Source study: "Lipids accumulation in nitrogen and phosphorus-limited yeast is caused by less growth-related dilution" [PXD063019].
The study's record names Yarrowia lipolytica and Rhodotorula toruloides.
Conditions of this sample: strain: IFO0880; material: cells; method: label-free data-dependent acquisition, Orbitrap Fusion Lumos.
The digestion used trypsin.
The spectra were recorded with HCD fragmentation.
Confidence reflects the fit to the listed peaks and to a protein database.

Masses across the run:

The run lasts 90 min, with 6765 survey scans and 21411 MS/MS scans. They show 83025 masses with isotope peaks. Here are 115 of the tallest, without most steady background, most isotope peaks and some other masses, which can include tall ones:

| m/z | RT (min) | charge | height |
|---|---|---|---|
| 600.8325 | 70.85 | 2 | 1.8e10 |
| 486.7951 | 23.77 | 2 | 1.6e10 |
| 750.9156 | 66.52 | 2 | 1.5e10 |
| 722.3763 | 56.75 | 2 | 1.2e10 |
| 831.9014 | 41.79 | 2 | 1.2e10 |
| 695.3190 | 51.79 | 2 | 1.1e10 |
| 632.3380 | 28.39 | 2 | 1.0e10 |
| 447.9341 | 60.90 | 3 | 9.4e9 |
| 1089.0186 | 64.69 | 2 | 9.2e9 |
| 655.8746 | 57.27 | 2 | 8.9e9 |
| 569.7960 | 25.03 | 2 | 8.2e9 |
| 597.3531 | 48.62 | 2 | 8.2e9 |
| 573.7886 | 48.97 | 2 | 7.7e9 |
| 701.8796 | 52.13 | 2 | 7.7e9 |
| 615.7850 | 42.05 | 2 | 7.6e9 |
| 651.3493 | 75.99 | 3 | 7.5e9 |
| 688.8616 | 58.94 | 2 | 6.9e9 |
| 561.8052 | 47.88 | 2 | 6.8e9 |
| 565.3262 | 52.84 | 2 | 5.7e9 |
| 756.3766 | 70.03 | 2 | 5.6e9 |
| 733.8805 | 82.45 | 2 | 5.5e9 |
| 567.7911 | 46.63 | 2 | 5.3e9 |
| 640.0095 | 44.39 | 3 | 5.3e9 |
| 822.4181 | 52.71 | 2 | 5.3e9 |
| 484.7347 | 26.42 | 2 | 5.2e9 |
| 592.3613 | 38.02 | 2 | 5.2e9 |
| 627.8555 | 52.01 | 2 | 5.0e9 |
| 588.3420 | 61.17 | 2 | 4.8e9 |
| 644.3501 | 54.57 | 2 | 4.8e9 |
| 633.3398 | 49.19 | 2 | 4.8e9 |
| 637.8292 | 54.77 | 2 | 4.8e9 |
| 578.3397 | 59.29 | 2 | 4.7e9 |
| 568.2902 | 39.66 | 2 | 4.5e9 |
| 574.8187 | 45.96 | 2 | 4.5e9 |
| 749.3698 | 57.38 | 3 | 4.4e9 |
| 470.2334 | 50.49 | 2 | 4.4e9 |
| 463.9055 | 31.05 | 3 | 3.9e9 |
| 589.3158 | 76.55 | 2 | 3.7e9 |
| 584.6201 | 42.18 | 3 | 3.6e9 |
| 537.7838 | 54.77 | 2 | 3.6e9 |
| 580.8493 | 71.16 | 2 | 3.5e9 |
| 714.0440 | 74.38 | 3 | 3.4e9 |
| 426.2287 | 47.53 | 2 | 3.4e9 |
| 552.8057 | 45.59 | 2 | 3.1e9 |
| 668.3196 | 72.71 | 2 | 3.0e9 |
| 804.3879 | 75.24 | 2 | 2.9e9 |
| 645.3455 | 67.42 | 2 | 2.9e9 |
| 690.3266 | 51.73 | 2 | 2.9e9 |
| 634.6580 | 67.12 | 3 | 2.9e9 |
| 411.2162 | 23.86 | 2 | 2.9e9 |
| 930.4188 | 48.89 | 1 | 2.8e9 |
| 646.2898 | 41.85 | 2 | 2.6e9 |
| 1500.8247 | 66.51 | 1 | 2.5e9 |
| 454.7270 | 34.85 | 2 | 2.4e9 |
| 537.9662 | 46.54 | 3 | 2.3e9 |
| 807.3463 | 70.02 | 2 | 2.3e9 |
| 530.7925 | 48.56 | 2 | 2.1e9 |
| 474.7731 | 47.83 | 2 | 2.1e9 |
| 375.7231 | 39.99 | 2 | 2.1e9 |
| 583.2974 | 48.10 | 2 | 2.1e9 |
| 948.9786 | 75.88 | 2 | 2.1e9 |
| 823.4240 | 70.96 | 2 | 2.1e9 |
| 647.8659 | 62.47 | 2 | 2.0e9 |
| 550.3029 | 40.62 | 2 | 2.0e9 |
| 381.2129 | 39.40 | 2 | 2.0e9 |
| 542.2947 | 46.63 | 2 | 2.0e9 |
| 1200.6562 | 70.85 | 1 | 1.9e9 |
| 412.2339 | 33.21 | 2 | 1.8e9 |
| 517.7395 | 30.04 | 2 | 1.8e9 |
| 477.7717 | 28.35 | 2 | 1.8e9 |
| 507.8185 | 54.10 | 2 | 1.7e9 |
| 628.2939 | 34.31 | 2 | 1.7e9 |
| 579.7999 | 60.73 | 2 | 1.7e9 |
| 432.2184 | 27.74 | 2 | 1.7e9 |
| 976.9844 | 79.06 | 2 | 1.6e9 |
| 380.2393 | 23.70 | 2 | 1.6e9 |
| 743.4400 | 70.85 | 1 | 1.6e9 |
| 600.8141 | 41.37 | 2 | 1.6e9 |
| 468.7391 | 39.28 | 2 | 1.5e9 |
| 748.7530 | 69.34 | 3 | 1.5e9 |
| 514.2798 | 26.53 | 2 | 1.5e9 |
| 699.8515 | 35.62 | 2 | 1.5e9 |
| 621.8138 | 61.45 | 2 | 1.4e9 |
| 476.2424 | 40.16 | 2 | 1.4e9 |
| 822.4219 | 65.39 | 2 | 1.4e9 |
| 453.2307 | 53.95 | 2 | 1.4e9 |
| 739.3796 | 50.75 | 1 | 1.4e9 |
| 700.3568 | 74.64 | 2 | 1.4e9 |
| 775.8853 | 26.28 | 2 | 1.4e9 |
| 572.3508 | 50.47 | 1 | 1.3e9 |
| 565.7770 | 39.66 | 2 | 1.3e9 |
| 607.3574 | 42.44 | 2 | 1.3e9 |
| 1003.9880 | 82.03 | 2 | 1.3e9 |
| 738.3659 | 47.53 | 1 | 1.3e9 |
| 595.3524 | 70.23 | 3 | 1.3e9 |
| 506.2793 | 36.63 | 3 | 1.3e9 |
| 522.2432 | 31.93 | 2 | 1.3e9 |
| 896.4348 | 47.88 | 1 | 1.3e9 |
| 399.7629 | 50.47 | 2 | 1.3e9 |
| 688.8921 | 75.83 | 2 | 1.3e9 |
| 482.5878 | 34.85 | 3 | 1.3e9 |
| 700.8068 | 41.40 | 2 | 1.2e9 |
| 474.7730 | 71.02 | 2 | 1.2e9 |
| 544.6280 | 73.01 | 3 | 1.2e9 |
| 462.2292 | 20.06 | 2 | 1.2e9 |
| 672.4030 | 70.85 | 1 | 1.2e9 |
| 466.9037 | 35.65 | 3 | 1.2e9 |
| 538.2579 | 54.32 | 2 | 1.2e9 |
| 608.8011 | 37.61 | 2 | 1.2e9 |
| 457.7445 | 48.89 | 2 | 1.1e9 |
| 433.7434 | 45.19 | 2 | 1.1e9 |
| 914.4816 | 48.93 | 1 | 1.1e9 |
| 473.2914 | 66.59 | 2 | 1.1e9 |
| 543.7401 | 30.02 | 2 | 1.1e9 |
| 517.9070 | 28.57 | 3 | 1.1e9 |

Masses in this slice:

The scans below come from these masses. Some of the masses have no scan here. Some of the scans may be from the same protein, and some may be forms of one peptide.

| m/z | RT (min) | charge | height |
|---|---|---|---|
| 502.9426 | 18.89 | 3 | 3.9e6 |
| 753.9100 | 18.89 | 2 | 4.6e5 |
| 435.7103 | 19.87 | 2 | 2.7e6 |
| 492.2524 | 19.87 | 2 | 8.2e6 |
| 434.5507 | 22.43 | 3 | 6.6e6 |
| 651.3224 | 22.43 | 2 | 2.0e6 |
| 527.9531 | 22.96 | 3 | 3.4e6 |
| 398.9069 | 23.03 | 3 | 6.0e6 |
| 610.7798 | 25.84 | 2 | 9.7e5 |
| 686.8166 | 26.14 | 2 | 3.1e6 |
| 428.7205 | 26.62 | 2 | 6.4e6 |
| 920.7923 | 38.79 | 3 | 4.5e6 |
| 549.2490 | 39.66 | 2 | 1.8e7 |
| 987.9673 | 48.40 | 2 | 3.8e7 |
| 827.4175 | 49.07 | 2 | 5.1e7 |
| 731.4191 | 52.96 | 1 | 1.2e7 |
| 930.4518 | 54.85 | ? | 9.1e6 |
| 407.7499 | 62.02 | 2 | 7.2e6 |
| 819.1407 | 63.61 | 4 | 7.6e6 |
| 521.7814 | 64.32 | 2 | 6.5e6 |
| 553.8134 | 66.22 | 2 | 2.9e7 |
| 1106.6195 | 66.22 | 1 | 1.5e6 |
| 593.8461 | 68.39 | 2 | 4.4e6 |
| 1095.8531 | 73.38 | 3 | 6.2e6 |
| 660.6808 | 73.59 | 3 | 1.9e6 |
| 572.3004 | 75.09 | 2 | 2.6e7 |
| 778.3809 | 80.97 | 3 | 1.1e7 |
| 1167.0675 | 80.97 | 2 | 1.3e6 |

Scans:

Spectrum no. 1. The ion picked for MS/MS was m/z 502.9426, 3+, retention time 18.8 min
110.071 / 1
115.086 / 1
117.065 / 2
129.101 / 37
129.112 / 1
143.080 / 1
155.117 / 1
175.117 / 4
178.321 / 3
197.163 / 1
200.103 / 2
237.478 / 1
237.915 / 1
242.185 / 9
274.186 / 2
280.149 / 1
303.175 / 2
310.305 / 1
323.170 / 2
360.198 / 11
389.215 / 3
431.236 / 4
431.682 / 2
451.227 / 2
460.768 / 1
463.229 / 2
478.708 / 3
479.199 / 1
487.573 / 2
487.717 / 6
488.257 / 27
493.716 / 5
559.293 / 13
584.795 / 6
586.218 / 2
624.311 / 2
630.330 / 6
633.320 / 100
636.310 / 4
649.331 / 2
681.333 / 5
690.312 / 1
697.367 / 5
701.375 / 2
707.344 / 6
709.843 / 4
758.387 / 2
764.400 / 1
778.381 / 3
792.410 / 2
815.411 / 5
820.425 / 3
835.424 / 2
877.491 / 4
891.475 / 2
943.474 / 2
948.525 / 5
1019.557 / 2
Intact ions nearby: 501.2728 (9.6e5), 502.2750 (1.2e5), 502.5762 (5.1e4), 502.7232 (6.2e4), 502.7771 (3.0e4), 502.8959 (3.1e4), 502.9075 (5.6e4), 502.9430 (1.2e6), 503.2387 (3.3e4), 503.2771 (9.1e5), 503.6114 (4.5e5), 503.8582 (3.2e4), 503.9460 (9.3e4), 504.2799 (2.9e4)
Ion assignments: {"y1 +R": 175.117, "y3 +GA": 303.175, "y4 +G": 360.198, "y5 +A": 431.236, "y6 +G": 488.257, "y7 +A": 559.293, "y7(2+)": 280.149, "y8 +A": 630.330, "y9 +A": 701.375, "y10 +G": 758.387, "y11 +G": 815.411, "y12 +Q": 943.474, "y14(2+) +PQ": 584.795, "y15(2+) +P": 633.320, "y16(2+) +K": 697.367, "b2 +IK": 242.185, "b9": 877.491, "b10 +A": 948.525, "b11 +A": 1019.557, "internal AA-CO": 115.086, "internal AA": 143.080, "internal GAA": 200.103, "internal PPQ": 323.170, "internal PPQQ": 451.227, "immonium R": 129.112}
Best match: IKPPQQGGAAAGAGGAR
Confidence: 0.99
Source protein: INO80 complex subunit B-like conserved region domain-containing protein (AAT19DRAFT_9367, A0A2T0A1Z0)

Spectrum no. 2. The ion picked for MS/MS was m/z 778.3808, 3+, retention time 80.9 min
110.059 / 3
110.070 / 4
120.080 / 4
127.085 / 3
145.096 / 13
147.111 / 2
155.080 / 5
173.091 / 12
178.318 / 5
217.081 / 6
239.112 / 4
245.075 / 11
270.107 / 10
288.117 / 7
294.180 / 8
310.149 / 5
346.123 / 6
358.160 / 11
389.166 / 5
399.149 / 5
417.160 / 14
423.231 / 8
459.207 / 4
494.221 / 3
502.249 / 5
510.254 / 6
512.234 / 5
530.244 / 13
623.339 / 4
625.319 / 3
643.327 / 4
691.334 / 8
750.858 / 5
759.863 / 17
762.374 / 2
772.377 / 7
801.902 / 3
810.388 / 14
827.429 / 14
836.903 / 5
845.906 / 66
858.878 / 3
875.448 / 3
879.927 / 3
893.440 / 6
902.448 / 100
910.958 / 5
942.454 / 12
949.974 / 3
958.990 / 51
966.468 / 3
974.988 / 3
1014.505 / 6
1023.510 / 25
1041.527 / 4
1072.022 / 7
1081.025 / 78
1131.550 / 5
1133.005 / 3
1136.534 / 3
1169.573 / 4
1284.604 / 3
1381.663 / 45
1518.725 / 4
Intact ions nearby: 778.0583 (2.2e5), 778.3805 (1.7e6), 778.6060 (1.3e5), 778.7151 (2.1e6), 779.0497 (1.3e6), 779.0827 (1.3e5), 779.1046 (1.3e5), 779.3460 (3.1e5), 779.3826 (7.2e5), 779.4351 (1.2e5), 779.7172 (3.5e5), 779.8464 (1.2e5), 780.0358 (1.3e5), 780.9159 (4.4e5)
Ion assignments: {"y1 +K": 147.111, "y2 +F": 294.180, "y4 +SE": 510.254, "y5 +L": 623.339, "y7 +GF": 827.429, "y8 +D": 942.454, "y9 +V": 1041.527, "y10 +Q": 1169.573, "y11 +D": 1284.604, "y12 +P": 1381.663, "y12(2+)": 691.334, "y13 +H": 1518.725, "y13(2+)": 759.863, "y14(2+) +T": 810.388, "y15(2+) +A": 845.906, "y16(2+) +I": 902.448, "y17(2+) +L": 958.990, "y18(2+) +E": 1023.510, "y19(2+) +D": 1081.025, "y20(2+) +T": 1131.550, "b2 +AT": 173.091, "b3 +D": 288.117, "b4 +E": 417.160, "b5 +L": 530.244, "b6 +I": 643.327, "y13-H2O(2+)": 750.858, "y15-H2O(2+)": 836.903, "y16-H2O(2+)": 893.440, "y17-H2O(2+)": 949.974, "y18-H2O(2+)": 1014.505, "y19-H2O(2+)": 1072.022, "b2-H2O": 155.080, "b3-H2O": 270.107, "b4-H2O": 399.149, "b5-H2O": 512.234, "b6-H2O": 625.319, "a2": 145.096, "a4": 389.166, "a5": 502.249, "p-H2O(3+)": 772.377, "internal TD": 217.081, "internal TH": 239.112, "internal DE": 245.075, "internal ATH": 310.149, "internal TDE": 346.123, "internal DEL": 358.160, "internal TDEL": 459.207, "immonium H": 110.070, "immonium F": 120.080}
Best match: ATDELIATHPDQVDGFLSEFK
Confidence: 0.99
Source protein: Origin recognition complex subunit 2 (FGENESH: predicted gene_9.376, A0A0K3CHM9)

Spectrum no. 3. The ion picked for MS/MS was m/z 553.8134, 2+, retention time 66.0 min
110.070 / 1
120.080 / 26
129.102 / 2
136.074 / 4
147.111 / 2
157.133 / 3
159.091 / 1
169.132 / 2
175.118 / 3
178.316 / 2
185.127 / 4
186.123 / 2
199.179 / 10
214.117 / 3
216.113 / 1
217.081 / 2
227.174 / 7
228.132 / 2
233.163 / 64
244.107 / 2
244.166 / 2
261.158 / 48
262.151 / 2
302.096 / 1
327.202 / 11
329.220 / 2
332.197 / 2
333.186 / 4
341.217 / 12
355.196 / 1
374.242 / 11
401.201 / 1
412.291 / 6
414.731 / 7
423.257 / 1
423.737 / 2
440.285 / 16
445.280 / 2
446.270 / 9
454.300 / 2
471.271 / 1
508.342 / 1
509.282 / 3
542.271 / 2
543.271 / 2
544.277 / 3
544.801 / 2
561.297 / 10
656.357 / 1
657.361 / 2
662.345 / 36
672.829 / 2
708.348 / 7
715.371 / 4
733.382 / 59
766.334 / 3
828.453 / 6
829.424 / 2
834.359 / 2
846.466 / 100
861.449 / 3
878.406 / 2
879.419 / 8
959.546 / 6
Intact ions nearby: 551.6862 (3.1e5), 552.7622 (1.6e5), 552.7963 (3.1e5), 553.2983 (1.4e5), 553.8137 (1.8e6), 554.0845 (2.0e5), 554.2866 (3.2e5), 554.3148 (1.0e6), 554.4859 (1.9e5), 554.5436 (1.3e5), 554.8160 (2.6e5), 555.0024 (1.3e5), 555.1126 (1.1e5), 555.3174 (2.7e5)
Ion assignments: {"y1 +R": 175.118, "y2 +S": 262.151, "y3 +A": 333.186, "y4 +L": 446.270, "y5 +D": 561.297, "y6 +T": 662.345, "y7 +A": 733.382, "y8 +L": 846.466, "y8(2+)": 423.737, "y9 +L": 959.546, "b2 +FL": 261.158, "b3 +L": 374.242, "b4 +A": 445.280, "y5-NH3": 544.277, "y7-H2O": 715.371, "y8-H2O": 828.453, "y8-H2O(2+)": 414.731, "y9-H2O(2+)": 471.271, "a2": 233.163, "p-H2O(2+)": 544.801, "internal LA-CO": 157.133, "internal LA": 185.127, "internal LL-CO": 199.179, "internal TD": 217.081, "internal LL": 227.174, "internal LATD": 401.201, "immonium F": 120.080}
Best match: FLLATDLASR
Confidence: 0.99
Source protein: RNA helicase (Rt10032_c01g0117, A0A511K6Y0)

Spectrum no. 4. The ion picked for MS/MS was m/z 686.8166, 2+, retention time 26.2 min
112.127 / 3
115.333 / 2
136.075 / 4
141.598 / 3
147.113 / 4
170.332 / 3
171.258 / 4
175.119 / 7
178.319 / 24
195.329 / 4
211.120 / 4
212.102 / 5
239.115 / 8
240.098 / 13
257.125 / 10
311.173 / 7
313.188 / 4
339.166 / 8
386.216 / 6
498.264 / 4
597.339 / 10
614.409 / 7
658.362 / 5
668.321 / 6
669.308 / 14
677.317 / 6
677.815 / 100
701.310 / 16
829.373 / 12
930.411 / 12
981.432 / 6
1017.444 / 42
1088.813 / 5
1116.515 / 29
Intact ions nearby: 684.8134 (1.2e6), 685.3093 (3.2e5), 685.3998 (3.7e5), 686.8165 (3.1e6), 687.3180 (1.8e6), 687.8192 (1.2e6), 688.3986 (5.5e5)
Ion assignments: {"y1 +R": 175.119, "y3 +PN": 386.216, "y5 +C(nem)S": 701.310, "y6 +Q": 829.373, "y7 +T": 930.411, "y8 +S": 1017.444, "y9 +V": 1116.515, "b2 +QQ": 257.125, "b2-H2O": 239.115, "b2-NH3": 240.098, "b3-NH3": 339.166, "p-H2O(2+)": 677.815, "internal PN": 212.102}
Best match: QQVSTQC(nem)SPNR
Confidence: 0.99
Source protein: FGENESH: predicted gene_16.127 protein (FGENESH: predicted gene_16.127, A0A0K3CRV6)

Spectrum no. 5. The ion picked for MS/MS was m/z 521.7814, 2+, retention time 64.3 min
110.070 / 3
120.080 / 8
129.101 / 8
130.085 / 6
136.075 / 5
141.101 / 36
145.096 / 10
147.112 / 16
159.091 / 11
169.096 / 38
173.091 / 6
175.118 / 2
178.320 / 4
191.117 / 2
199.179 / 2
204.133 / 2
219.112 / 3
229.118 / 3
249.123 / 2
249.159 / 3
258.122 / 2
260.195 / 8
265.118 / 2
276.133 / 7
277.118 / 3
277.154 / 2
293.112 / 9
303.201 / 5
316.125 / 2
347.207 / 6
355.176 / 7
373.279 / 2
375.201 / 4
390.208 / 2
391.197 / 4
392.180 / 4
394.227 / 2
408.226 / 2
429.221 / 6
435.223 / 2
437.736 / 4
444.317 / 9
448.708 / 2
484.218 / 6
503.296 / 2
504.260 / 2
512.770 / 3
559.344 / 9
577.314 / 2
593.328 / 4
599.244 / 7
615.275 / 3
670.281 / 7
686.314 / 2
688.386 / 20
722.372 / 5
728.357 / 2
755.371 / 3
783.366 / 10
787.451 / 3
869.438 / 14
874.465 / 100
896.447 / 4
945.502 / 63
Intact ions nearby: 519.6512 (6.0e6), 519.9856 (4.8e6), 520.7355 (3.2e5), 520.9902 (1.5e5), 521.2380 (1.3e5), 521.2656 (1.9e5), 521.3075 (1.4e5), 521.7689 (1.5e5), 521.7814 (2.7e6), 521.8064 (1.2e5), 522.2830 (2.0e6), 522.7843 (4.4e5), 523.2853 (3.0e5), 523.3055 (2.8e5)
Ion assignments: {"y1 +K": 147.112, "y2 +L": 260.195, "y3 +L": 373.279, "y4 +A": 444.317, "y5 +D": 559.344, "y6 +E": 688.386, "y7 +W": 874.465, "y7(2+)": 437.736, "y8 +A": 945.502, "b2 +PA": 169.096, "b3 +W": 355.176, "b4 +E": 484.218, "b5 +D": 599.244, "b6 +A": 670.281, "b7 +L": 783.366, "b8 +L": 896.447, "y1-H2O": 129.101, "y1-NH3": 130.085, "y7-NH3(2+)": 429.221, "a2": 141.101, "a7": 755.371, "internal AW": 258.122, "immonium W": 159.091}
Best match: PAWEDALLK
Confidence: 0.99
Source protein: RNA exonuclease 4 (FGENESH: predicted gene_2.480, A0A0K3CA91)

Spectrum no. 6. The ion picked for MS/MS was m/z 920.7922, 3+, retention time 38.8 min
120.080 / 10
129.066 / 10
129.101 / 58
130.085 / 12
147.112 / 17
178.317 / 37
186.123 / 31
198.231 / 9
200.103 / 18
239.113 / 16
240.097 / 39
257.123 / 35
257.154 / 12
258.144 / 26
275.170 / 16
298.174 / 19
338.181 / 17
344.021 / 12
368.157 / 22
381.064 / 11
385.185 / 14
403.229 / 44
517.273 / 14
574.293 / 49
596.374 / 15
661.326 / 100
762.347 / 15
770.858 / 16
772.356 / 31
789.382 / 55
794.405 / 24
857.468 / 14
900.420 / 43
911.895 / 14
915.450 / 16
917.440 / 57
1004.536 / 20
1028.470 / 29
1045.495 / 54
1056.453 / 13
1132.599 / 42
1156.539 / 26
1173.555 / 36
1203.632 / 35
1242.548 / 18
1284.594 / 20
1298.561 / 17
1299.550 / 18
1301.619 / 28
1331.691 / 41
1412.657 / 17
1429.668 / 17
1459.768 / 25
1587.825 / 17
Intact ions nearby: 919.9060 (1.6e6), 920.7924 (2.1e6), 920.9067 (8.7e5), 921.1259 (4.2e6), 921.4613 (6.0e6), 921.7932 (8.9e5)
Ion assignments: {"y1 +K": 147.112, "y2 +Q": 275.170, "y4 +GA": 403.229, "y5 +N": 517.273, "y6 +G": 574.293, "y7 +S": 661.326, "y8 +Q": 789.382, "y9 +Q": 917.440, "y10 +Q": 1045.495, "y11 +Q": 1173.555, "y12 +Q": 1301.619, "y13 +Q": 1429.668, "b2 +GK": 186.123, "b6": 596.374, "b9 +SSS": 857.468, "b10 +F": 1004.536, "b11 +Q": 1132.599, "b12 +A": 1203.632, "b13 +Q": 1331.691, "b14 +Q": 1459.768, "b15 +Q": 1587.825, "b15(2+)": 794.405, "y1-H2O": 129.101, "y1-NH3": 130.085, "y2-NH3": 258.144, "y8-NH3": 772.356, "y9-NH3": 900.420, "y10-NH3": 1028.470, "y11-NH3": 1156.539, "y12-NH3": 1284.594, "y13-NH3": 1412.657, "y14-NH3(2+)": 770.858, "internal GA": 129.066, "internal QA": 200.103, "internal QQ": 257.123, "internal PLS": 298.174, "immonium F": 120.080}
Best match: GKPLSLSSSFQAQQQQQQQSGNGAQK
Confidence: 0.99
Source protein: Spo12 family protein (FGENESH: predicted gene_12.310, A0A0K3CKX3)

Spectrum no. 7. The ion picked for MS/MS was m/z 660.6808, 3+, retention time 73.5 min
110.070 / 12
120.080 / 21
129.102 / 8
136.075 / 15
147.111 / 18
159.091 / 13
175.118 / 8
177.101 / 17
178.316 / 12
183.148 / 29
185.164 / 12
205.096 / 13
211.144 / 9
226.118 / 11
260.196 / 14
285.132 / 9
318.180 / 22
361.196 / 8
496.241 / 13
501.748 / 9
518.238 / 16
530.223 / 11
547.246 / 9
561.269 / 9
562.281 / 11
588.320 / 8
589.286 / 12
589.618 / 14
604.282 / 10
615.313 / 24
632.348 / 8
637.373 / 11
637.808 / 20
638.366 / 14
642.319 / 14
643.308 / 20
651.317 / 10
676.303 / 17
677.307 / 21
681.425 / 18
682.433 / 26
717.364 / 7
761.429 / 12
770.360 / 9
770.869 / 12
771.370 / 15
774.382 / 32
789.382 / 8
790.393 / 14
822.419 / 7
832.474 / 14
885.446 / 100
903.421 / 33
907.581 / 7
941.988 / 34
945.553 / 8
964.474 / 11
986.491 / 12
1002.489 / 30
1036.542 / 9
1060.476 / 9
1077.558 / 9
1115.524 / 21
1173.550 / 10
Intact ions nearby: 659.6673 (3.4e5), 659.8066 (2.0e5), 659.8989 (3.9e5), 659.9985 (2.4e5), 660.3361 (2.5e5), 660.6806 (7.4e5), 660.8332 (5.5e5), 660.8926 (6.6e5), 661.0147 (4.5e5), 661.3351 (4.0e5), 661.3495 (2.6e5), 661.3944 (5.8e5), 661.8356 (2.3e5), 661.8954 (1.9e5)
Ion assignments: {"y1 +K": 147.111, "y2 +L": 260.196, "y8": 832.474, "y9 +I": 945.553, "y16(2+)": 885.446, "y17(2+) +L": 941.988, "b2 +PL": 211.144, "b9(2+)": 518.238, "y1-H2O": 129.102, "a2": 183.148, "immonium H": 110.070}
Best match: PLSELNDHEIASLTAELK
Confidence: 0.90
Source protein: ubiquitinyl hydrolase 1 (AAT19DRAFT_10555, A0A2S9ZZ36)

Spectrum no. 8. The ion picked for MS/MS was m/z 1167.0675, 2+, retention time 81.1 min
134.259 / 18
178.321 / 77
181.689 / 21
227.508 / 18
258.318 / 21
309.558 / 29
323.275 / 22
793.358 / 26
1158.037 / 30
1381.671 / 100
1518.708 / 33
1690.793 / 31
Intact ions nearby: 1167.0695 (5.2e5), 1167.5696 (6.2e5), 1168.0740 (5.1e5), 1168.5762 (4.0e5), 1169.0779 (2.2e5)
Ion assignments: {"y12": 1381.671, "y13 +H": 1518.708, "y15 +AT": 1690.793}
Best match: ATDELIATHPDQVDGFLSEFK
Confidence: 0.60
Source protein: Origin recognition complex subunit 2 (FGENESH: predicted gene_9.376, A0A0K3CHM9), if the peptide is right

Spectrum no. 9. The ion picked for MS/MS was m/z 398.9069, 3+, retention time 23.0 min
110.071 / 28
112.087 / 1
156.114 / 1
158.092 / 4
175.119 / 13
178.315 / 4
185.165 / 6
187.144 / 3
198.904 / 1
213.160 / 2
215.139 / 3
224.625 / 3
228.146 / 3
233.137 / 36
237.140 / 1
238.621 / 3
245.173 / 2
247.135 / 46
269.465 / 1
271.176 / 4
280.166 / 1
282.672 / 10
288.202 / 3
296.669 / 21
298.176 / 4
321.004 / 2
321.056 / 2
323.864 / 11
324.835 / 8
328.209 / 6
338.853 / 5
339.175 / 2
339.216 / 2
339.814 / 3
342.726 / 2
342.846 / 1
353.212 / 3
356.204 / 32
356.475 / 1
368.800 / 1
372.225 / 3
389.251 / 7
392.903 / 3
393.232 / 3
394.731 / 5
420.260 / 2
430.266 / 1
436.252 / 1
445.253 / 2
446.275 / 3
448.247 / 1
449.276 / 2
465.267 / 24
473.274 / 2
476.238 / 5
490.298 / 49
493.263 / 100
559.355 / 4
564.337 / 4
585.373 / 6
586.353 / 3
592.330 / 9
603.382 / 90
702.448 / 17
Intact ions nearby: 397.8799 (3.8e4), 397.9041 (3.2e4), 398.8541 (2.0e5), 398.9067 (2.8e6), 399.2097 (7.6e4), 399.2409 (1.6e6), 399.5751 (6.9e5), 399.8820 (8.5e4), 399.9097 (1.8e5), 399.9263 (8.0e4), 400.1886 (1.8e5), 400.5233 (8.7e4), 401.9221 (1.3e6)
Ion assignments: {"y1 +R": 175.119, "y2 +L": 288.202, "y3 +T": 389.251, "y4 +T": 490.298, "y5 +L": 603.382, "y6 +V": 702.448, "y7(2+) +H": 420.260, "b2 +RA": 228.146, "b3 +Q": 356.204, "b4 +H": 493.263, "b4(2+)": 247.135, "b5 +V": 592.330, "b5(2+)": 296.669, "b6(2+) +L": 353.212, "y1-NH3": 158.092, "y2-NH3": 271.176, "y3-NH3": 372.225, "y4-NH3": 473.274, "y4-NH3(2+)": 237.140, "y5-H2O": 585.373, "y5-NH3": 586.353, "y6-H2O(2+)": 342.726, "b3-NH3": 339.175, "b4-NH3": 476.238, "b4-NH3(2+)": 238.621, "b7-H2O(2+)": 394.731, "b8-H2O(2+)": 445.253, "a3": 328.209, "a4": 465.267, "a5": 564.337, "p-H2O(3+)": 392.903, "p-NH3(3+)": 393.232, "internal VL-CO": 185.165, "internal LT-CO": 187.144, "internal VL": 213.160, "internal LT": 215.139, "immonium H": 110.071, "immonium R-NH3": 112.087}
Best match: RAQHVLTTLR
Confidence: 0.99
Source protein: FGENESH: predicted gene_16.127 protein (FGENESH: predicted gene_16.127, A0A0K3CRV6)

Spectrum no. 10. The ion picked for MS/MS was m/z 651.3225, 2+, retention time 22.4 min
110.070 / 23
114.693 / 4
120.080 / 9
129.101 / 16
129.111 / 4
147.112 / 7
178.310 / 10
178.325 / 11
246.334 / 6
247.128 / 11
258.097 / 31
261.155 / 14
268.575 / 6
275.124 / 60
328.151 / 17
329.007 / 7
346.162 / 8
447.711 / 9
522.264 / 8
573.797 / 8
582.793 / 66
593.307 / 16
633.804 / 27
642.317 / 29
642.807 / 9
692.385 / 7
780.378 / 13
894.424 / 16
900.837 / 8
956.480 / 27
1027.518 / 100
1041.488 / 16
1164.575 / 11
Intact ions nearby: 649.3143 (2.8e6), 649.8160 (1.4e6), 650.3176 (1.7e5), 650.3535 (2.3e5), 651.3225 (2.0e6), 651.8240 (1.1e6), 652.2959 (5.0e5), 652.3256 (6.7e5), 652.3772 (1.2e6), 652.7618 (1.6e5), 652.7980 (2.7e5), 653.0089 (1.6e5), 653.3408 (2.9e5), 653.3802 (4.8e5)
Ion assignments: {"y1 +K": 147.112, "y2 +N": 261.155, "y4 +NF": 522.264, "y5 +A": 593.307, "y8 +TYV": 956.480, "y9 +A": 1027.518, "y10 +H": 1164.575, "y10(2+)": 582.793, "b2 +HH": 275.124, "b3 +A": 346.162, "b7": 780.378, "b8 +N": 894.424, "b8(2+)": 447.711, "b9 +F": 1041.488, "y1-H2O": 129.101, "b3-H2O": 328.151, "a2": 247.128, "p-H2O(2+)": 642.317, "p-NH3(2+)": 642.807, "immonium H": 110.070, "immonium F": 120.080}
Best match: HHATYVANFNK
Confidence: 0.99
Source protein: Superoxide dismutase (AAT19DRAFT_15909, A0A2T0A5F0)

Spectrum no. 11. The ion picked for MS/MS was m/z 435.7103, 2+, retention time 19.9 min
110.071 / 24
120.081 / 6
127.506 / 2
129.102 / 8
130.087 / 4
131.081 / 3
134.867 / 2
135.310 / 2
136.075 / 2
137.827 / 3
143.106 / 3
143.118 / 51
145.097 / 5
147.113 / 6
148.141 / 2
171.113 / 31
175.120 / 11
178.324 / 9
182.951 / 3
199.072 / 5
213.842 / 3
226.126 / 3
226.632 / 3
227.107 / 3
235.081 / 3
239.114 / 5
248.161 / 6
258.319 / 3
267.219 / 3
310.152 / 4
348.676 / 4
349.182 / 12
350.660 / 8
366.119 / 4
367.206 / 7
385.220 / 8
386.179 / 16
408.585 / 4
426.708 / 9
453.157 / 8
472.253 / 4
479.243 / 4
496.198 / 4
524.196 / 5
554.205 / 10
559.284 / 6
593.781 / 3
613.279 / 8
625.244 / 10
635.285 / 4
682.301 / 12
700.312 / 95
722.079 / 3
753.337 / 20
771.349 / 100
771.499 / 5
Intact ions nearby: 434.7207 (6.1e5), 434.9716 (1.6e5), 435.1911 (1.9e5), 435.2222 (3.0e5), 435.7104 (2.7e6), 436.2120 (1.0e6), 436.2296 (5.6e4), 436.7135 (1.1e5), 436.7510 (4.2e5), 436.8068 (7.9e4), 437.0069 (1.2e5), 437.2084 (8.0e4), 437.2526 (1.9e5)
Ion assignments: {"y1 +K": 147.113, "y2 +T": 248.161, "y3 +H": 385.220, "y4 +C(nem)": 613.279, "y5 +S": 700.312, "y5(2+)": 350.660, "y6 +A": 771.349, "y6(2+)": 386.179, "b2 +VA": 171.113, "y1-H2O": 129.102, "y1-NH3": 130.087, "y3-H2O": 367.206, "y5-H2O": 682.301, "y6-H2O": 753.337, "a2": 143.118, "p-H2O(2+)": 426.708, "internal HT": 239.114, "internal SC(nem)H": 453.157, "internal ASC(nem)H": 524.196, "internal SC(nem)HT": 554.205, "immonium H": 110.071}
Best match: VASC(nem)HTK
Confidence: 0.99
Source protein: Mitochondrial import inner membrane translocase subunit (FGENESH: predicted gene_1.218, A0A061AEZ8)

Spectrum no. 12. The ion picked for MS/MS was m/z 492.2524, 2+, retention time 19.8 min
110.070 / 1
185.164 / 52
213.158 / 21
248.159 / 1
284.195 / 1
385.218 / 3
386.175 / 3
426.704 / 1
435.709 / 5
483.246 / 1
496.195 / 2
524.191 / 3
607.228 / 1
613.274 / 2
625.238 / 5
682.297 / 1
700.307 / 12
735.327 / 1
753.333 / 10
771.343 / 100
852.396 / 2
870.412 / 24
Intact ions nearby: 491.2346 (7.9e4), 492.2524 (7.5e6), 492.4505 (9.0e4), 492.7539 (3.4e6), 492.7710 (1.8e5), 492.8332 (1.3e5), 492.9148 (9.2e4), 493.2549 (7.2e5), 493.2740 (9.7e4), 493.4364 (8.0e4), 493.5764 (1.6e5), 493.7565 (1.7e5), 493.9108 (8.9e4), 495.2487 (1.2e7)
Relative to scan 11, this peptide measures about 113.08 Da heavier. The two peak together, so the shorter may have broken off the longer in the ion source. Recurring here: that scan's y2, y3, y4, y5, y6 and y6(2+). Moved by the same mass: scan 11's b2 to 284.195 (b3 here).
Ion assignments: {"y2 +TK": 248.159, "y3 +H": 385.218, "y4 +C(nem)": 613.274, "y5 +S": 700.307, "y6 +A": 771.343, "y6(2+)": 386.175, "y7 +V": 870.412, "y7(2+)": 435.709, "b2 +IV": 213.158, "b3 +A": 284.195, "y5-H2O": 682.297, "y6-H2O": 753.333, "y7-H2O": 852.396, "y7-H2O(2+)": 426.704, "a2": 185.164, "p-H2O(2+)": 483.246, "internal ASC(nem)H": 524.191, "immonium H": 110.070}
Best match: IVASC(nem)HTK
Confidence: 0.99
Source protein: Mitochondrial import inner membrane translocase subunit (FGENESH: predicted gene_1.218, A0A061AEZ8)

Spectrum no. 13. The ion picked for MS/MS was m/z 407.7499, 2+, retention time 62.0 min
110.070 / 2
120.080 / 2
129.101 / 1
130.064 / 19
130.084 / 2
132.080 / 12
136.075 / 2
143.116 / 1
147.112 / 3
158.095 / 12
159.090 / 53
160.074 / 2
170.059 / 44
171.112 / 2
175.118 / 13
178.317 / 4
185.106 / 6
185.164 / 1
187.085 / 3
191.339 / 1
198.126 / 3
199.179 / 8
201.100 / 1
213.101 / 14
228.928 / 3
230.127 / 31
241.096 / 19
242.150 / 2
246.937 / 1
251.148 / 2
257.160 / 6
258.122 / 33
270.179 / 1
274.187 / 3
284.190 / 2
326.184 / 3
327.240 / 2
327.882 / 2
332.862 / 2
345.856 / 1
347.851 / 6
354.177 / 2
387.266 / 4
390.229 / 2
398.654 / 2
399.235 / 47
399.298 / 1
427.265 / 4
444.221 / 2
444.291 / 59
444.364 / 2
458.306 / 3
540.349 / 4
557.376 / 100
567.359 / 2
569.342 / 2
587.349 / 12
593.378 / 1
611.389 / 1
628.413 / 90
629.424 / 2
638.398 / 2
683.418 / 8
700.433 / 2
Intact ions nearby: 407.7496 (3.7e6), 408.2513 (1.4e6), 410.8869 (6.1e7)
Ion assignments: {"y1 +R": 175.118, "y2 +V": 274.187, "y3 +L": 387.266, "y4 +G": 444.291, "y5 +I": 557.376, "y6 +A": 628.413, "b2 +WA": 258.122, "y2-NH3": 257.160, "y4-NH3": 427.265, "y5-NH3": 540.349, "y6-NH3": 611.389, "a2": 230.127, "p-NH3(2+)": 399.235, "internal IG-CO": 143.116, "internal IG": 171.112, "internal AIG": 242.150, "internal GLV": 270.179, "immonium W": 159.090}
Best match: WAIGLVR
Confidence: 0.80
Could also be: WALGLVR (prob. 0.20)
The sequence fits with Ile and with Leu.
Source protein: Uncharacterized protein (FGENESH: predicted gene_11.81, A0A0K3CJ81)

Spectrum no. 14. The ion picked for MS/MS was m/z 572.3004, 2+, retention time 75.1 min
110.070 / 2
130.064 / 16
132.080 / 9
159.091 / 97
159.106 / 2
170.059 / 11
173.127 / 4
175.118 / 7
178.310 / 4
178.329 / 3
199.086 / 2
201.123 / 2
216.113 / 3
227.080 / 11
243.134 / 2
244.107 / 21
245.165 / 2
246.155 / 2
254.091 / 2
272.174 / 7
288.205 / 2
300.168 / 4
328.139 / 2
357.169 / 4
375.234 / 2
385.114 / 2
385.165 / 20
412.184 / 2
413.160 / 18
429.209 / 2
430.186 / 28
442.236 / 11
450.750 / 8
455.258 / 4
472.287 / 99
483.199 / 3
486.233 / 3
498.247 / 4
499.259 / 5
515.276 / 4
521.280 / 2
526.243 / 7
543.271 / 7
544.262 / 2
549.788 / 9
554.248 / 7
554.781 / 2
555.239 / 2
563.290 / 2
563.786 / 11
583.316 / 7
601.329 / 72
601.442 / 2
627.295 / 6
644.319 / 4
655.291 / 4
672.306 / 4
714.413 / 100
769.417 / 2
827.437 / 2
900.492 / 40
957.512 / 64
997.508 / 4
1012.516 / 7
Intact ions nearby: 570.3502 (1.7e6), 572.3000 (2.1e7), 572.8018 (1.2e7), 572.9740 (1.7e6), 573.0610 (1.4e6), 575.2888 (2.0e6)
Ion assignments: {"y1 +R": 175.118, "y2 +L": 288.205, "y3 +S": 375.234, "y4 +P": 472.287, "y5 +E": 601.329, "y6 +L": 714.413, "y7 +W": 900.492, "y7(2+)": 450.750, "y8 +G": 957.512, "b2 +WG": 244.107, "b3 +W": 430.186, "b4 +L": 543.271, "b5 +E": 672.306, "y4-NH3": 455.258, "y5-H2O": 583.316, "y7-NH3(2+)": 442.236, "a2": 216.113, "a4": 515.276, "a5": 644.319, "p-H2O(2+)": 563.290, "p-NH3(2+)": 563.786, "internal SL-CO": 173.127, "internal SL": 201.123, "internal LE": 243.134, "internal WL-CO": 272.174, "internal WL": 300.168, "internal WLE": 429.209, "internal GWLE": 486.233, "immonium W": 159.091}
Best match: WGWLEPSLR
Confidence: 0.99
Source protein: Uncharacterized protein (AAT19DRAFT_16268, A0A2T0A683)

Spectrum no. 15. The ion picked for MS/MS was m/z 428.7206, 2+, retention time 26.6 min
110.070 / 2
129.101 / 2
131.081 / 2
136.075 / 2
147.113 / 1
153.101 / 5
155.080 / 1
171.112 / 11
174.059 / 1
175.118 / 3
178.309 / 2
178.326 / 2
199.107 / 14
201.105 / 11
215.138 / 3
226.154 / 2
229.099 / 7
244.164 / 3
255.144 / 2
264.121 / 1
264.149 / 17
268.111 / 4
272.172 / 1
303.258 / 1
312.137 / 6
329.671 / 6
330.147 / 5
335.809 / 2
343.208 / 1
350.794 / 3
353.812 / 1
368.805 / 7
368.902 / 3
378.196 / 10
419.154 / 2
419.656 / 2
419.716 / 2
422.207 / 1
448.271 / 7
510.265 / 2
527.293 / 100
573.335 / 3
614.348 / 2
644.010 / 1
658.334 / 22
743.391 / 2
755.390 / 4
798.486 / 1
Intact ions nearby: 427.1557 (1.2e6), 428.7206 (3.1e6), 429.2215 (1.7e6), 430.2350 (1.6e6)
Ion assignments: {"y1 +R": 175.118, "y2 +P": 272.172, "y3 +A": 343.208, "y5 +PS": 527.293, "y5(2+)": 264.149, "y6 +M": 658.334, "y6(2+)": 329.671, "y7 +P": 755.390, "y7(2+)": 378.196, "b2 +TP": 199.107, "b3 +M": 330.147, "y2-NH3": 255.144, "y5-NH3": 510.265, "b3-H2O": 312.137, "a2": 171.112, "p-H2O(2+)": 419.716, "internal PM-CO": 201.105, "internal PM": 229.099}
Best match: TPMPSAPR
Confidence: 0.99
Source protein: MATH domain-containing protein (FGENESH: predicted gene_5.95, A0A0K3CAA5)

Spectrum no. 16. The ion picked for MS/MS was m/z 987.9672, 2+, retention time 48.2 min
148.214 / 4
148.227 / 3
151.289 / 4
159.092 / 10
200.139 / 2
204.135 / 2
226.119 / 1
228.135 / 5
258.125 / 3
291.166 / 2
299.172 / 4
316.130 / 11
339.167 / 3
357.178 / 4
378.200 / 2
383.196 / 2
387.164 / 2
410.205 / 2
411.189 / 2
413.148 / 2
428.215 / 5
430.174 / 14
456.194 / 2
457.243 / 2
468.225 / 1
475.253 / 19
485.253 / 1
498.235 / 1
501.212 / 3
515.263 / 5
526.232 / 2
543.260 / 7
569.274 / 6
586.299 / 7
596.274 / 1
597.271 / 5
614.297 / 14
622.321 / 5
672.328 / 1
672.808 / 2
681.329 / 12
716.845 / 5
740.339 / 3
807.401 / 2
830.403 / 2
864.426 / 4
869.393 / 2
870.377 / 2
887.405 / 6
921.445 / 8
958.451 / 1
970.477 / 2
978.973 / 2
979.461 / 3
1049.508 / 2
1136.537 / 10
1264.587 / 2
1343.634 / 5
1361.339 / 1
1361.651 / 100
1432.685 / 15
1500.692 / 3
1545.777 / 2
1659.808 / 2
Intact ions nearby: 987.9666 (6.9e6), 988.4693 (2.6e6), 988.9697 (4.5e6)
Ion assignments: {"y2 +GK": 204.135, "y3 +S": 291.166, "y4 +S": 378.200, "y5 +P": 475.253, "y6 +F": 622.321, "y8 +GQ": 807.401, "y9 +G": 864.426, "y10 +G": 921.445, "y11 +Q": 1049.508, "y12 +S": 1136.537, "y13 +Q": 1264.587, "y14 +P": 1361.651, "y14(2+)": 681.329, "y15 +A": 1432.685, "y15(2+)": 716.845, "y16 +L": 1545.777, "y17 +N": 1659.808, "y17(2+)": 830.403, "b2 +WE": 316.130, "b3 +N": 430.174, "b4 +L": 543.260, "b5 +A": 614.297, "b14": 1500.692, "y5-H2O": 457.243, "y14-H2O": 1343.634, "y14-H2O(2+)": 672.328, "y14-NH3(2+)": 672.808, "b3-NH3": 413.148, "b4-NH3": 526.232, "b5-NH3": 597.271, "a4": 515.263, "a5": 586.299, "p-H2O(2+)": 978.973, "p-NH3(2+)": 979.461, "internal NL-CO": 200.139, "internal PQ": 226.119, "internal NL": 228.135, "internal NLA": 299.172, "internal ENL-H2O": 339.167, "internal ENL": 357.178, "internal ENLA": 428.215, "internal PQSQG": 498.235, "immonium W": 159.092}
Best match: WENLAPQSQGGGQFPSSGK
Confidence: 0.99
Source protein: Superoxide dismutase (AAT19DRAFT_15909, A0A2T0A5F0)

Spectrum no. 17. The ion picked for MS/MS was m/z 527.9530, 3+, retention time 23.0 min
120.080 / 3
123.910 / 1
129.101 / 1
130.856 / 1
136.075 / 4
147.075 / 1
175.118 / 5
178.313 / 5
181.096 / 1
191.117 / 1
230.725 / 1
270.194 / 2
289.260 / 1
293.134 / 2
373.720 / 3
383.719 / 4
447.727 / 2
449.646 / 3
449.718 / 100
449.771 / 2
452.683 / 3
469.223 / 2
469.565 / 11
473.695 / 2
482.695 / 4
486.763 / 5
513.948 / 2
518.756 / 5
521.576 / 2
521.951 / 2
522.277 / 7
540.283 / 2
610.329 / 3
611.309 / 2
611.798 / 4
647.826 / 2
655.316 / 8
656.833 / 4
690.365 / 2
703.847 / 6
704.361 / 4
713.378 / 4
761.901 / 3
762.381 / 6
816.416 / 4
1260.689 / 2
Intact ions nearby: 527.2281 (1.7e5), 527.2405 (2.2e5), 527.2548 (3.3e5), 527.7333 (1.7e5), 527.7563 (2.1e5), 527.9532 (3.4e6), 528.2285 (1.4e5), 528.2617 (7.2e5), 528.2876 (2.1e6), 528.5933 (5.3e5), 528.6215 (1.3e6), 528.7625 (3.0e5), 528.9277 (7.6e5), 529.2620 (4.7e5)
Ion assignments: {"y1 +R": 175.118, "y7": 816.416, "y8(2+) +R": 486.763, "y11(2+) +PQD": 656.833, "y12(2+) +L": 713.378, "b2 +RL": 270.194, "b5 +PQD": 610.329, "b6(2+) +R": 383.719, "b9(2+) +PSE": 540.283, "b11(2+) +SQ": 647.826, "b12(2+) +L": 704.361, "p-H2O(3+)": 521.951, "p-NH3(3+)": 522.277}
Best match: RLPQDRPSESQLR
Confidence: 0.99
Source protein: Proteophosphoglycan ppg4 (FGENESH: predicted gene_7.268, A0A0K3CHE0)

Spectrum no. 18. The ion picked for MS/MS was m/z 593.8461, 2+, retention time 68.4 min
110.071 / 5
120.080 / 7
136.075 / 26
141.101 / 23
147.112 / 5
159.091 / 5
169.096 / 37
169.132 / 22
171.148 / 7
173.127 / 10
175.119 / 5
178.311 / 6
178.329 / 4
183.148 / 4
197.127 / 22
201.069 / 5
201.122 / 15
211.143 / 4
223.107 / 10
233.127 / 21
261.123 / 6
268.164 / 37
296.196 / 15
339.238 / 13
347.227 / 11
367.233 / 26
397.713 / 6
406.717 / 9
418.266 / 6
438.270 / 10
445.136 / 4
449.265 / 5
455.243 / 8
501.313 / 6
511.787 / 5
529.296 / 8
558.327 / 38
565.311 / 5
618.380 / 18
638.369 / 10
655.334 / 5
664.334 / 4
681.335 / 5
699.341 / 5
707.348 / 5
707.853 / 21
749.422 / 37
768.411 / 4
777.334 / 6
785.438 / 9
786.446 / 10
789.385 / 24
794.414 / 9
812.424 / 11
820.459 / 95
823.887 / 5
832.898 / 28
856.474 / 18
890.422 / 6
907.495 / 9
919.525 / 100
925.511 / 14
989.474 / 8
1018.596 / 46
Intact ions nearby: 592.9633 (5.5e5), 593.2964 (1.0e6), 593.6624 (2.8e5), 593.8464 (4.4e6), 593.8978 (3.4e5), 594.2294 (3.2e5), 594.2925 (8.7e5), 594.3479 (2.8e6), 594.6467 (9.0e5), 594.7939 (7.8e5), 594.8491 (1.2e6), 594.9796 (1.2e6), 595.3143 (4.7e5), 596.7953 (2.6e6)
Ion assignments: {"y1 +K": 147.112, "y3 +SL": 347.227, "y4 +A": 418.266, "y6 +SL": 618.380, "y7 +M": 749.422, "y8 +A": 820.459, "y9 +V": 919.525, "y10 +V": 1018.596, "y11(2+) +P": 558.327, "b2 +AP": 169.096, "b3 +V": 268.164, "b4 +V": 367.233, "b5 +A": 438.270, "a2": 141.101, "a4": 339.238, "internal PV-CO": 169.132, "internal PV": 197.127, "internal PVV": 296.196}
Best match: APVVAMSLASLK
Confidence: 0.99
Source protein: Origin recognition complex subunit 2 (FGENESH: predicted gene_9.376, A0A0K3CHM9)
Further peaks fit a co-eluting peptide: ISYSEC(nem)IAFHNVIR, charge 3, m/z 592.96; its peaks: y1 175.119, b2 201.122, y4 501.313, y5 638.369, y6 785.438, y7 856.474

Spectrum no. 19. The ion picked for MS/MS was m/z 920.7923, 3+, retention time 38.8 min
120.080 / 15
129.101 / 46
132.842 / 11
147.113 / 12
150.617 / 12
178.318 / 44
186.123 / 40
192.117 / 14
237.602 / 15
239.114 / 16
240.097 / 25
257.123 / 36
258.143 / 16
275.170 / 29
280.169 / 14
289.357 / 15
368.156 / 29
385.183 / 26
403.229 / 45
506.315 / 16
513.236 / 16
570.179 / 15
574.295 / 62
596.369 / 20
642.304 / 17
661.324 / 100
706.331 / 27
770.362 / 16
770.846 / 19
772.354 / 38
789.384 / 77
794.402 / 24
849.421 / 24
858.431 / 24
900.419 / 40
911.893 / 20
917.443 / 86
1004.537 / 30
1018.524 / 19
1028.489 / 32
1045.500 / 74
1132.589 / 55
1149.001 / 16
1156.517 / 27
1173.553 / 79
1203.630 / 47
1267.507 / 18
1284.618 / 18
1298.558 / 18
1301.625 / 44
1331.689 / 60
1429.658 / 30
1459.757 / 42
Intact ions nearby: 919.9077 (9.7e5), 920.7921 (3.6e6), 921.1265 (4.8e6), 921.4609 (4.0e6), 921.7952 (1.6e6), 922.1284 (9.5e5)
The same precursor as scan 6 and at about the same time. Shared peaks include scan 6's y6, y7, y8, y9, y10, y11, y12 and y13.
Ion assignments: {"y1 +K": 147.113, "y2 +Q": 275.170, "y4 +GA": 403.229, "y6 +GN": 574.295, "y7 +S": 661.324, "y8 +Q": 789.384, "y9 +Q": 917.443, "y10 +Q": 1045.500, "y11 +Q": 1173.553, "y12 +Q": 1301.625, "y13 +Q": 1429.658, "b2 +GK": 186.123, "b6": 596.369, "b10": 1004.537, "b11 +Q": 1132.589, "b12 +A": 1203.630, "b13 +Q": 1331.689, "b14 +Q": 1459.757, "b15(2+) +Q": 794.402, "b16(2+) +Q": 858.431, "y1-H2O": 129.101, "y2-NH3": 258.143, "y8-NH3": 772.354, "y9-NH3": 900.419, "y10-NH3": 1028.489, "y11-NH3": 1156.517, "y12-H2O(2+)": 642.304, "y13-H2O(2+)": 706.331, "y14-H2O(2+)": 770.362, "y14-NH3(2+)": 770.846, "b16-H2O(2+)": 849.421, "internal QQ": 257.123, "internal QQQ": 385.183, "internal QQQQ": 513.236, "immonium F": 120.080}
Best match: GKPLSLSSSFQAQQQQQQQSGNGAQK
Confidence: 0.99
Source protein: Spo12 family protein (FGENESH: predicted gene_12.310, A0A0K3CKX3)

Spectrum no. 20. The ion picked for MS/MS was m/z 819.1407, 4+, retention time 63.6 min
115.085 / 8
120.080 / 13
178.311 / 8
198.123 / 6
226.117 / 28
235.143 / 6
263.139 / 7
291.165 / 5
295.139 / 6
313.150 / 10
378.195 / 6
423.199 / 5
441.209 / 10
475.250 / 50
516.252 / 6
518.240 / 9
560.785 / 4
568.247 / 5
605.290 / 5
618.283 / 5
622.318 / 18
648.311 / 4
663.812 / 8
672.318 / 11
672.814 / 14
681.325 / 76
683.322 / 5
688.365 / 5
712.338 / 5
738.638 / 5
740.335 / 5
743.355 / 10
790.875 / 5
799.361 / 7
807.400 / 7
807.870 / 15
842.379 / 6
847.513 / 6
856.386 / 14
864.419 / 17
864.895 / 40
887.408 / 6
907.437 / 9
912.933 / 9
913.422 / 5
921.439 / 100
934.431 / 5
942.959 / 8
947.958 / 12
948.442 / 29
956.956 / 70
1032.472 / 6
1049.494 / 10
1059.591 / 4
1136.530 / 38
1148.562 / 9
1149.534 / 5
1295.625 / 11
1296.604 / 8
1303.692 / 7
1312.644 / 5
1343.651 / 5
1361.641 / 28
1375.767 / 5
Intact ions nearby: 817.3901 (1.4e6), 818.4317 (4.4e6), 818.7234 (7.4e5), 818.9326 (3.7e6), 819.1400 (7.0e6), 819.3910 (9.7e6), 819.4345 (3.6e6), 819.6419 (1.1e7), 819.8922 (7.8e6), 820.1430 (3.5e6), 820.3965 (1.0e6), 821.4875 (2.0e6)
Against scan 16, this peptide measures about 1298.61 Da heavier. The peaks in common include scan 16's y6, y8, y9, y10, y11, y12, y14 and y14(2+).
Ion assignments: {"y3 +SGK": 291.165, "y4 +S": 378.195, "y5 +P": 475.250, "y6 +F": 622.318, "y8 +GQ": 807.400, "y9 +G": 864.419, "y10 +G": 921.439, "y11 +Q": 1049.494, "y12 +S": 1136.530, "y14 +PQ": 1361.641, "y14(2+)": 681.325, "b7": 683.322, "b9 +NH": 934.431, "b10(2+) +T": 518.240, "b11 +L": 1148.562, "b12 +F": 1295.625, "b12(2+)": 648.311, "b13(2+) +W(kyn)": 743.355, "b14(2+) +E": 807.870, "b15(2+) +N": 864.895, "b17(2+) +LA": 956.956, "y6-NH3": 605.290, "y11-NH3": 1032.472, "y11-H2O(2+)": 516.252, "y14-H2O(2+)": 672.318, "y14-NH3(2+)": 672.814, "b14-NH3(2+)": 799.361, "b15-NH3(2+)": 856.386, "b17-H2O(2+)": 947.958, "b17-NH3(2+)": 948.442, "internal PQ-CO": 198.123, "internal PQ": 226.117, "internal PQS-H2O": 295.139, "internal PQS": 313.150, "internal PQSQ": 441.209, "immonium F": 120.080}
Best match: FNGGGHINHTLFW(kyn)ENLAPQSQGGGQFPSSGK
Confidence: 0.90
Source protein: Superoxide dismutase (AAT19DRAFT_15909, A0A2T0A5F0)

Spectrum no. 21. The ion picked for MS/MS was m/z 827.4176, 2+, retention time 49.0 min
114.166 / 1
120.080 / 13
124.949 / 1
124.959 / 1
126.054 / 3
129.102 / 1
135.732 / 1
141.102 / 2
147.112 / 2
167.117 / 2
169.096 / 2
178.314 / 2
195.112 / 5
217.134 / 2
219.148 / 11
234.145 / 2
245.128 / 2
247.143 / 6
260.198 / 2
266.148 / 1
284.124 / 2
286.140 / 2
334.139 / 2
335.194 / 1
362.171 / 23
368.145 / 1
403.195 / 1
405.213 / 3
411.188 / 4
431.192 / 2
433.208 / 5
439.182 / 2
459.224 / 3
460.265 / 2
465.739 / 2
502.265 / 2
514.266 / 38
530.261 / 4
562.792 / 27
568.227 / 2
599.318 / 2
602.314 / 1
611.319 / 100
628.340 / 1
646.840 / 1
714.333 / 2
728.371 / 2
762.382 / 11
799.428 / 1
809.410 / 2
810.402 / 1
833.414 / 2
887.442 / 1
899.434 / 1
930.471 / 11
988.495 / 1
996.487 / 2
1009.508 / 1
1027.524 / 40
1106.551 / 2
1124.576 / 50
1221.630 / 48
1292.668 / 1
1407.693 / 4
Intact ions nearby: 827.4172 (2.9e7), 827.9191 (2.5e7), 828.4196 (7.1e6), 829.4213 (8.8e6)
Ion assignments: {"y1 +K": 147.112, "y2 +S": 234.145, "y3 +T": 335.194, "y7": 762.382, "y8 +A": 833.414, "y9 +P": 930.471, "y9(2+)": 465.739, "y10 +P": 1027.524, "y10(2+)": 514.266, "y11 +P": 1124.576, "y11(2+)": 562.792, "y12 +P": 1221.630, "y12(2+)": 611.319, "y13 +A": 1292.668, "y13(2+)": 646.840, "y14 +D": 1407.693, "b2 +FV": 247.143, "b3 +D": 362.171, "b4 +A": 433.208, "b5 +P": 530.261, "y1-H2O": 129.102, "y10-H2O": 1009.508, "y12-H2O(2+)": 602.314, "a2": 219.148, "a4": 405.213, "a5": 502.265, "internal AP-CO": 141.102, "internal PP-CO": 167.117, "internal AP": 169.096, "internal PP": 195.112, "internal APP": 266.148, "internal DAP": 284.124, "internal VDA": 286.140, "immonium F": 120.080}
Best match: FVDAPPPPAPAMQTSK
Confidence: 0.99
Source protein: Uncharacterized protein (FGENESH: predicted gene_11.81, A0A0K3CJ81)

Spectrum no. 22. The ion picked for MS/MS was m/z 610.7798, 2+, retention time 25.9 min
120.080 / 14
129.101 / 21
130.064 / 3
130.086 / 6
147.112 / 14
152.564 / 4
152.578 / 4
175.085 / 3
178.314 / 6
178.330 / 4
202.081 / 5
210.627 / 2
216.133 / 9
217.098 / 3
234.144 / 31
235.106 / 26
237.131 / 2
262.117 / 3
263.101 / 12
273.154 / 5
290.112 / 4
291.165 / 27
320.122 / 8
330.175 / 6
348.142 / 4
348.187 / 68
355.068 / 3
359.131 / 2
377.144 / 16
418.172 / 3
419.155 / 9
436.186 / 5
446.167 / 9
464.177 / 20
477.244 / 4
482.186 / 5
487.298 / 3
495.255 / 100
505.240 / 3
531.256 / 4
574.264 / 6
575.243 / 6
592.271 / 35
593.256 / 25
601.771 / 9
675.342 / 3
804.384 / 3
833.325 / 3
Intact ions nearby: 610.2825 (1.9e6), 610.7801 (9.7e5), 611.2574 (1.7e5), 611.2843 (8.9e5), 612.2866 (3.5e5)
Ion assignments: no ion series assigned
Best match: no reliable match

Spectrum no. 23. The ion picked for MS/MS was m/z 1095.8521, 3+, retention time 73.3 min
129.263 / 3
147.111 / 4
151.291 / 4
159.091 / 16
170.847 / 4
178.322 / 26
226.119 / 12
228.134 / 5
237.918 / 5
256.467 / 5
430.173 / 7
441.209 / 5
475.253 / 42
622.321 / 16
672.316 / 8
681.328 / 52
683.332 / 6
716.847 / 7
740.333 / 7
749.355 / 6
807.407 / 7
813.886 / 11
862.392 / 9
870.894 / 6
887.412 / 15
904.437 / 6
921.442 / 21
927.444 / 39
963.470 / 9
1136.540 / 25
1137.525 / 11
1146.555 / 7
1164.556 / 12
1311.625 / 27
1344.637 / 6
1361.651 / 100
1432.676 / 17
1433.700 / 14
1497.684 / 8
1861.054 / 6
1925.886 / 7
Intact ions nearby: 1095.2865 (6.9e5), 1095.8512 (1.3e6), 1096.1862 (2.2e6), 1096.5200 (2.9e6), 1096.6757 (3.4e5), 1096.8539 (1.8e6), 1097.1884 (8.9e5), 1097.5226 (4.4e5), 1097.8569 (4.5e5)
Ion assignments: {"y1 +K": 147.111, "y5": 475.253, "y6 +F": 622.321, "y8 +GQ": 807.407, "y10 +GG": 921.442, "y12 +SQ": 1136.540, "y14 +PQ": 1361.651, "y14(2+)": 681.328, "y15 +A": 1432.676, "y15(2+)": 716.847, "b7": 683.332, "b11": 1164.556, "b12 +F": 1311.625, "b13 +W": 1497.684, "b13(2+)": 749.355, "b14(2+) +E": 813.886, "b15(2+) +N": 870.894, "b16(2+) +L": 927.444, "y14-NH3": 1344.637, "y14-H2O(2+)": 672.316, "b11-H2O": 1146.555, "b15-NH3(2+)": 862.392, "internal PQ": 226.119, "internal IN": 228.134, "internal WEN": 430.173, "internal PQSQ": 441.209, "immonium W": 159.091}
Best match: FNGGGHINH(ox)TLFWENLAPQSQGGGQFPSSGK
Confidence: 0.30
Could also be: FNGGGH(ox)INHTLFWENLAPQSQGGGQFPSSGK (prob. 0.05)
The site of the modification is ambiguous.
Source protein: Superoxide dismutase (AAT19DRAFT_15909, A0A2T0A5F0), if the peptide is right

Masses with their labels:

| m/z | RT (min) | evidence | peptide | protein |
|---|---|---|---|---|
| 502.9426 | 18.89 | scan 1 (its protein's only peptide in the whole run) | IKPPQQGGAAAGAGGAR | INO80 complex subunit B-like conserved region domain-containing protein (A0A2T0A1Z0) (rests on one peptide) |
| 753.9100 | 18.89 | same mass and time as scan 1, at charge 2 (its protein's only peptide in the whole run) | IKPPQQGGAAAGAGGAR | INO80 complex subunit B-like conserved region domain-containing protein (A0A2T0A1Z0) (rests on one peptide) |
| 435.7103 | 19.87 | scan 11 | VASC(nem)HTK | Mitochondrial import inner membrane translocase subunit (A0A061AEZ8) |
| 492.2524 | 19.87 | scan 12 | IVASC(nem)HTK | Mitochondrial import inner membrane translocase subunit (A0A061AEZ8) |
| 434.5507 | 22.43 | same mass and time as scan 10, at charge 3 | HHATYVANFNK | Superoxide dismutase (A0A2T0A5F0) |
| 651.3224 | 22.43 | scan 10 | HHATYVANFNK | Superoxide dismutase (A0A2T0A5F0) |
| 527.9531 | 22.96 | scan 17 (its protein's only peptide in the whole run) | RLPQDRPSESQLR | Proteophosphoglycan ppg4 (A0A0K3CHE0) (rests on one peptide) |
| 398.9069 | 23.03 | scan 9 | RAQHVLTTLR | FGENESH: predicted gene_16.127 protein (A0A0K3CRV6) |
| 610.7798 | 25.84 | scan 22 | not assigned | - |
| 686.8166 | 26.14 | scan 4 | QQVSTQC(nem)SPNR | FGENESH: predicted gene_16.127 protein (A0A0K3CRV6) |
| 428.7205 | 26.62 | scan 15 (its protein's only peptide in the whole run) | TPMPSAPR | MATH domain-containing protein (A0A0K3CAA5) (rests on one peptide) |
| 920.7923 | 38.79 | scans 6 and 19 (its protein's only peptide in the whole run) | GKPLSLSSSFQAQQQQQQQSGNGAQK | Spo12 family protein (A0A0K3CKX3) (rests on one peptide) |
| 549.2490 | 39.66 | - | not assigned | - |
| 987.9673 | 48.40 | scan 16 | WENLAPQSQGGGQFPSSGK | Superoxide dismutase (A0A2T0A5F0) |
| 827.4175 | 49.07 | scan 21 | FVDAPPPPAPAMQTSK | Uncharacterized protein (A0A0K3CJ81) |
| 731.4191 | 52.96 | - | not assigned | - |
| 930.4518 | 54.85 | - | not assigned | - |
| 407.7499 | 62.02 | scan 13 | WAIGLVR (I or L uncertain) | Uncharacterized protein (A0A0K3CJ81) |
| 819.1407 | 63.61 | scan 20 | FNGGGHINHTLFW(kyn)ENLAPQSQGGGQFPSSGK | Superoxide dismutase (A0A2T0A5F0) |
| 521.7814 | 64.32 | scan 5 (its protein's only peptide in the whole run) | PAWEDALLK | RNA exonuclease 4 (A0A0K3CA91) (rests on one peptide) |
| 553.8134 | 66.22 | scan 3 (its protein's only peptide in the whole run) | FLLATDLASR | RNA helicase (A0A511K6Y0) (rests on one peptide) |
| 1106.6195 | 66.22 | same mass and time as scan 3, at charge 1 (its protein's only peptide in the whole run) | FLLATDLASR | RNA helicase (A0A511K6Y0) (rests on one peptide) |
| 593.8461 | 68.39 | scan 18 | APVVAMSLASLK | Origin recognition complex subunit 2 (A0A0K3CHM9) |
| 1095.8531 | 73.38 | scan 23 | FNGGGHINH(ox)TLFWENLAPQSQGGGQFPSSGK (only a guess) | Superoxide dismutase (A0A2T0A5F0), if the peptide is right |
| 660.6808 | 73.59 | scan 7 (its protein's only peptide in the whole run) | PLSELNDHEIASLTAELK | ubiquitinyl hydrolase 1 (A0A2S9ZZ36) (rests on one peptide) |
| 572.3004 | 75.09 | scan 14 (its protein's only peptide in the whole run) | WGWLEPSLR | Uncharacterized protein (A0A2T0A683) (rests on one peptide) |
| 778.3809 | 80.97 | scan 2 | ATDELIATHPDQVDGFLSEFK | Origin recognition complex subunit 2 (A0A0K3CHM9) |
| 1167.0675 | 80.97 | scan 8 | ATDELIATHPDQVDGFLSEFK (uncertain) | Origin recognition complex subunit 2 (A0A0K3CHM9), if the peptide is right |

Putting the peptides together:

- Scans 2 and 18: 2 peptides of Origin recognition complex subunit 2 (FGENESH: predicted gene_9.376, A0A0K3CHM9). These scans cover residues 452-463 and 466-486 of its 539 residues. Scan 8 may belong here too.
- Scans 4 and 9: 2 peptides of FGENESH: predicted gene_16.127 protein (FGENESH: predicted gene_16.127, A0A0K3CRV6). These scans cover residues 365-374 and 977-987 of its 1482 residues.
- Scans 10, 16 and 20: 3 peptides of Superoxide dismutase (AAT19DRAFT_15909, A0A2T0A5F0). These scans cover residues 45-55 and 81-111 of its 212 residues. Scan 23 may belong here too.
- Scans 11 and 12: 2 peptides of Mitochondrial import inner membrane translocase subunit (FGENESH: predicted gene_1.218, A0A061AEZ8). These scans cover residues 39-46 of its 95 residues.
- Scans 13 and 21: 2 peptides of Uncharacterized protein (FGENESH: predicted gene_11.81, A0A0K3CJ81). These scans cover residues 777-792 and 925-931 of its 1005 residues.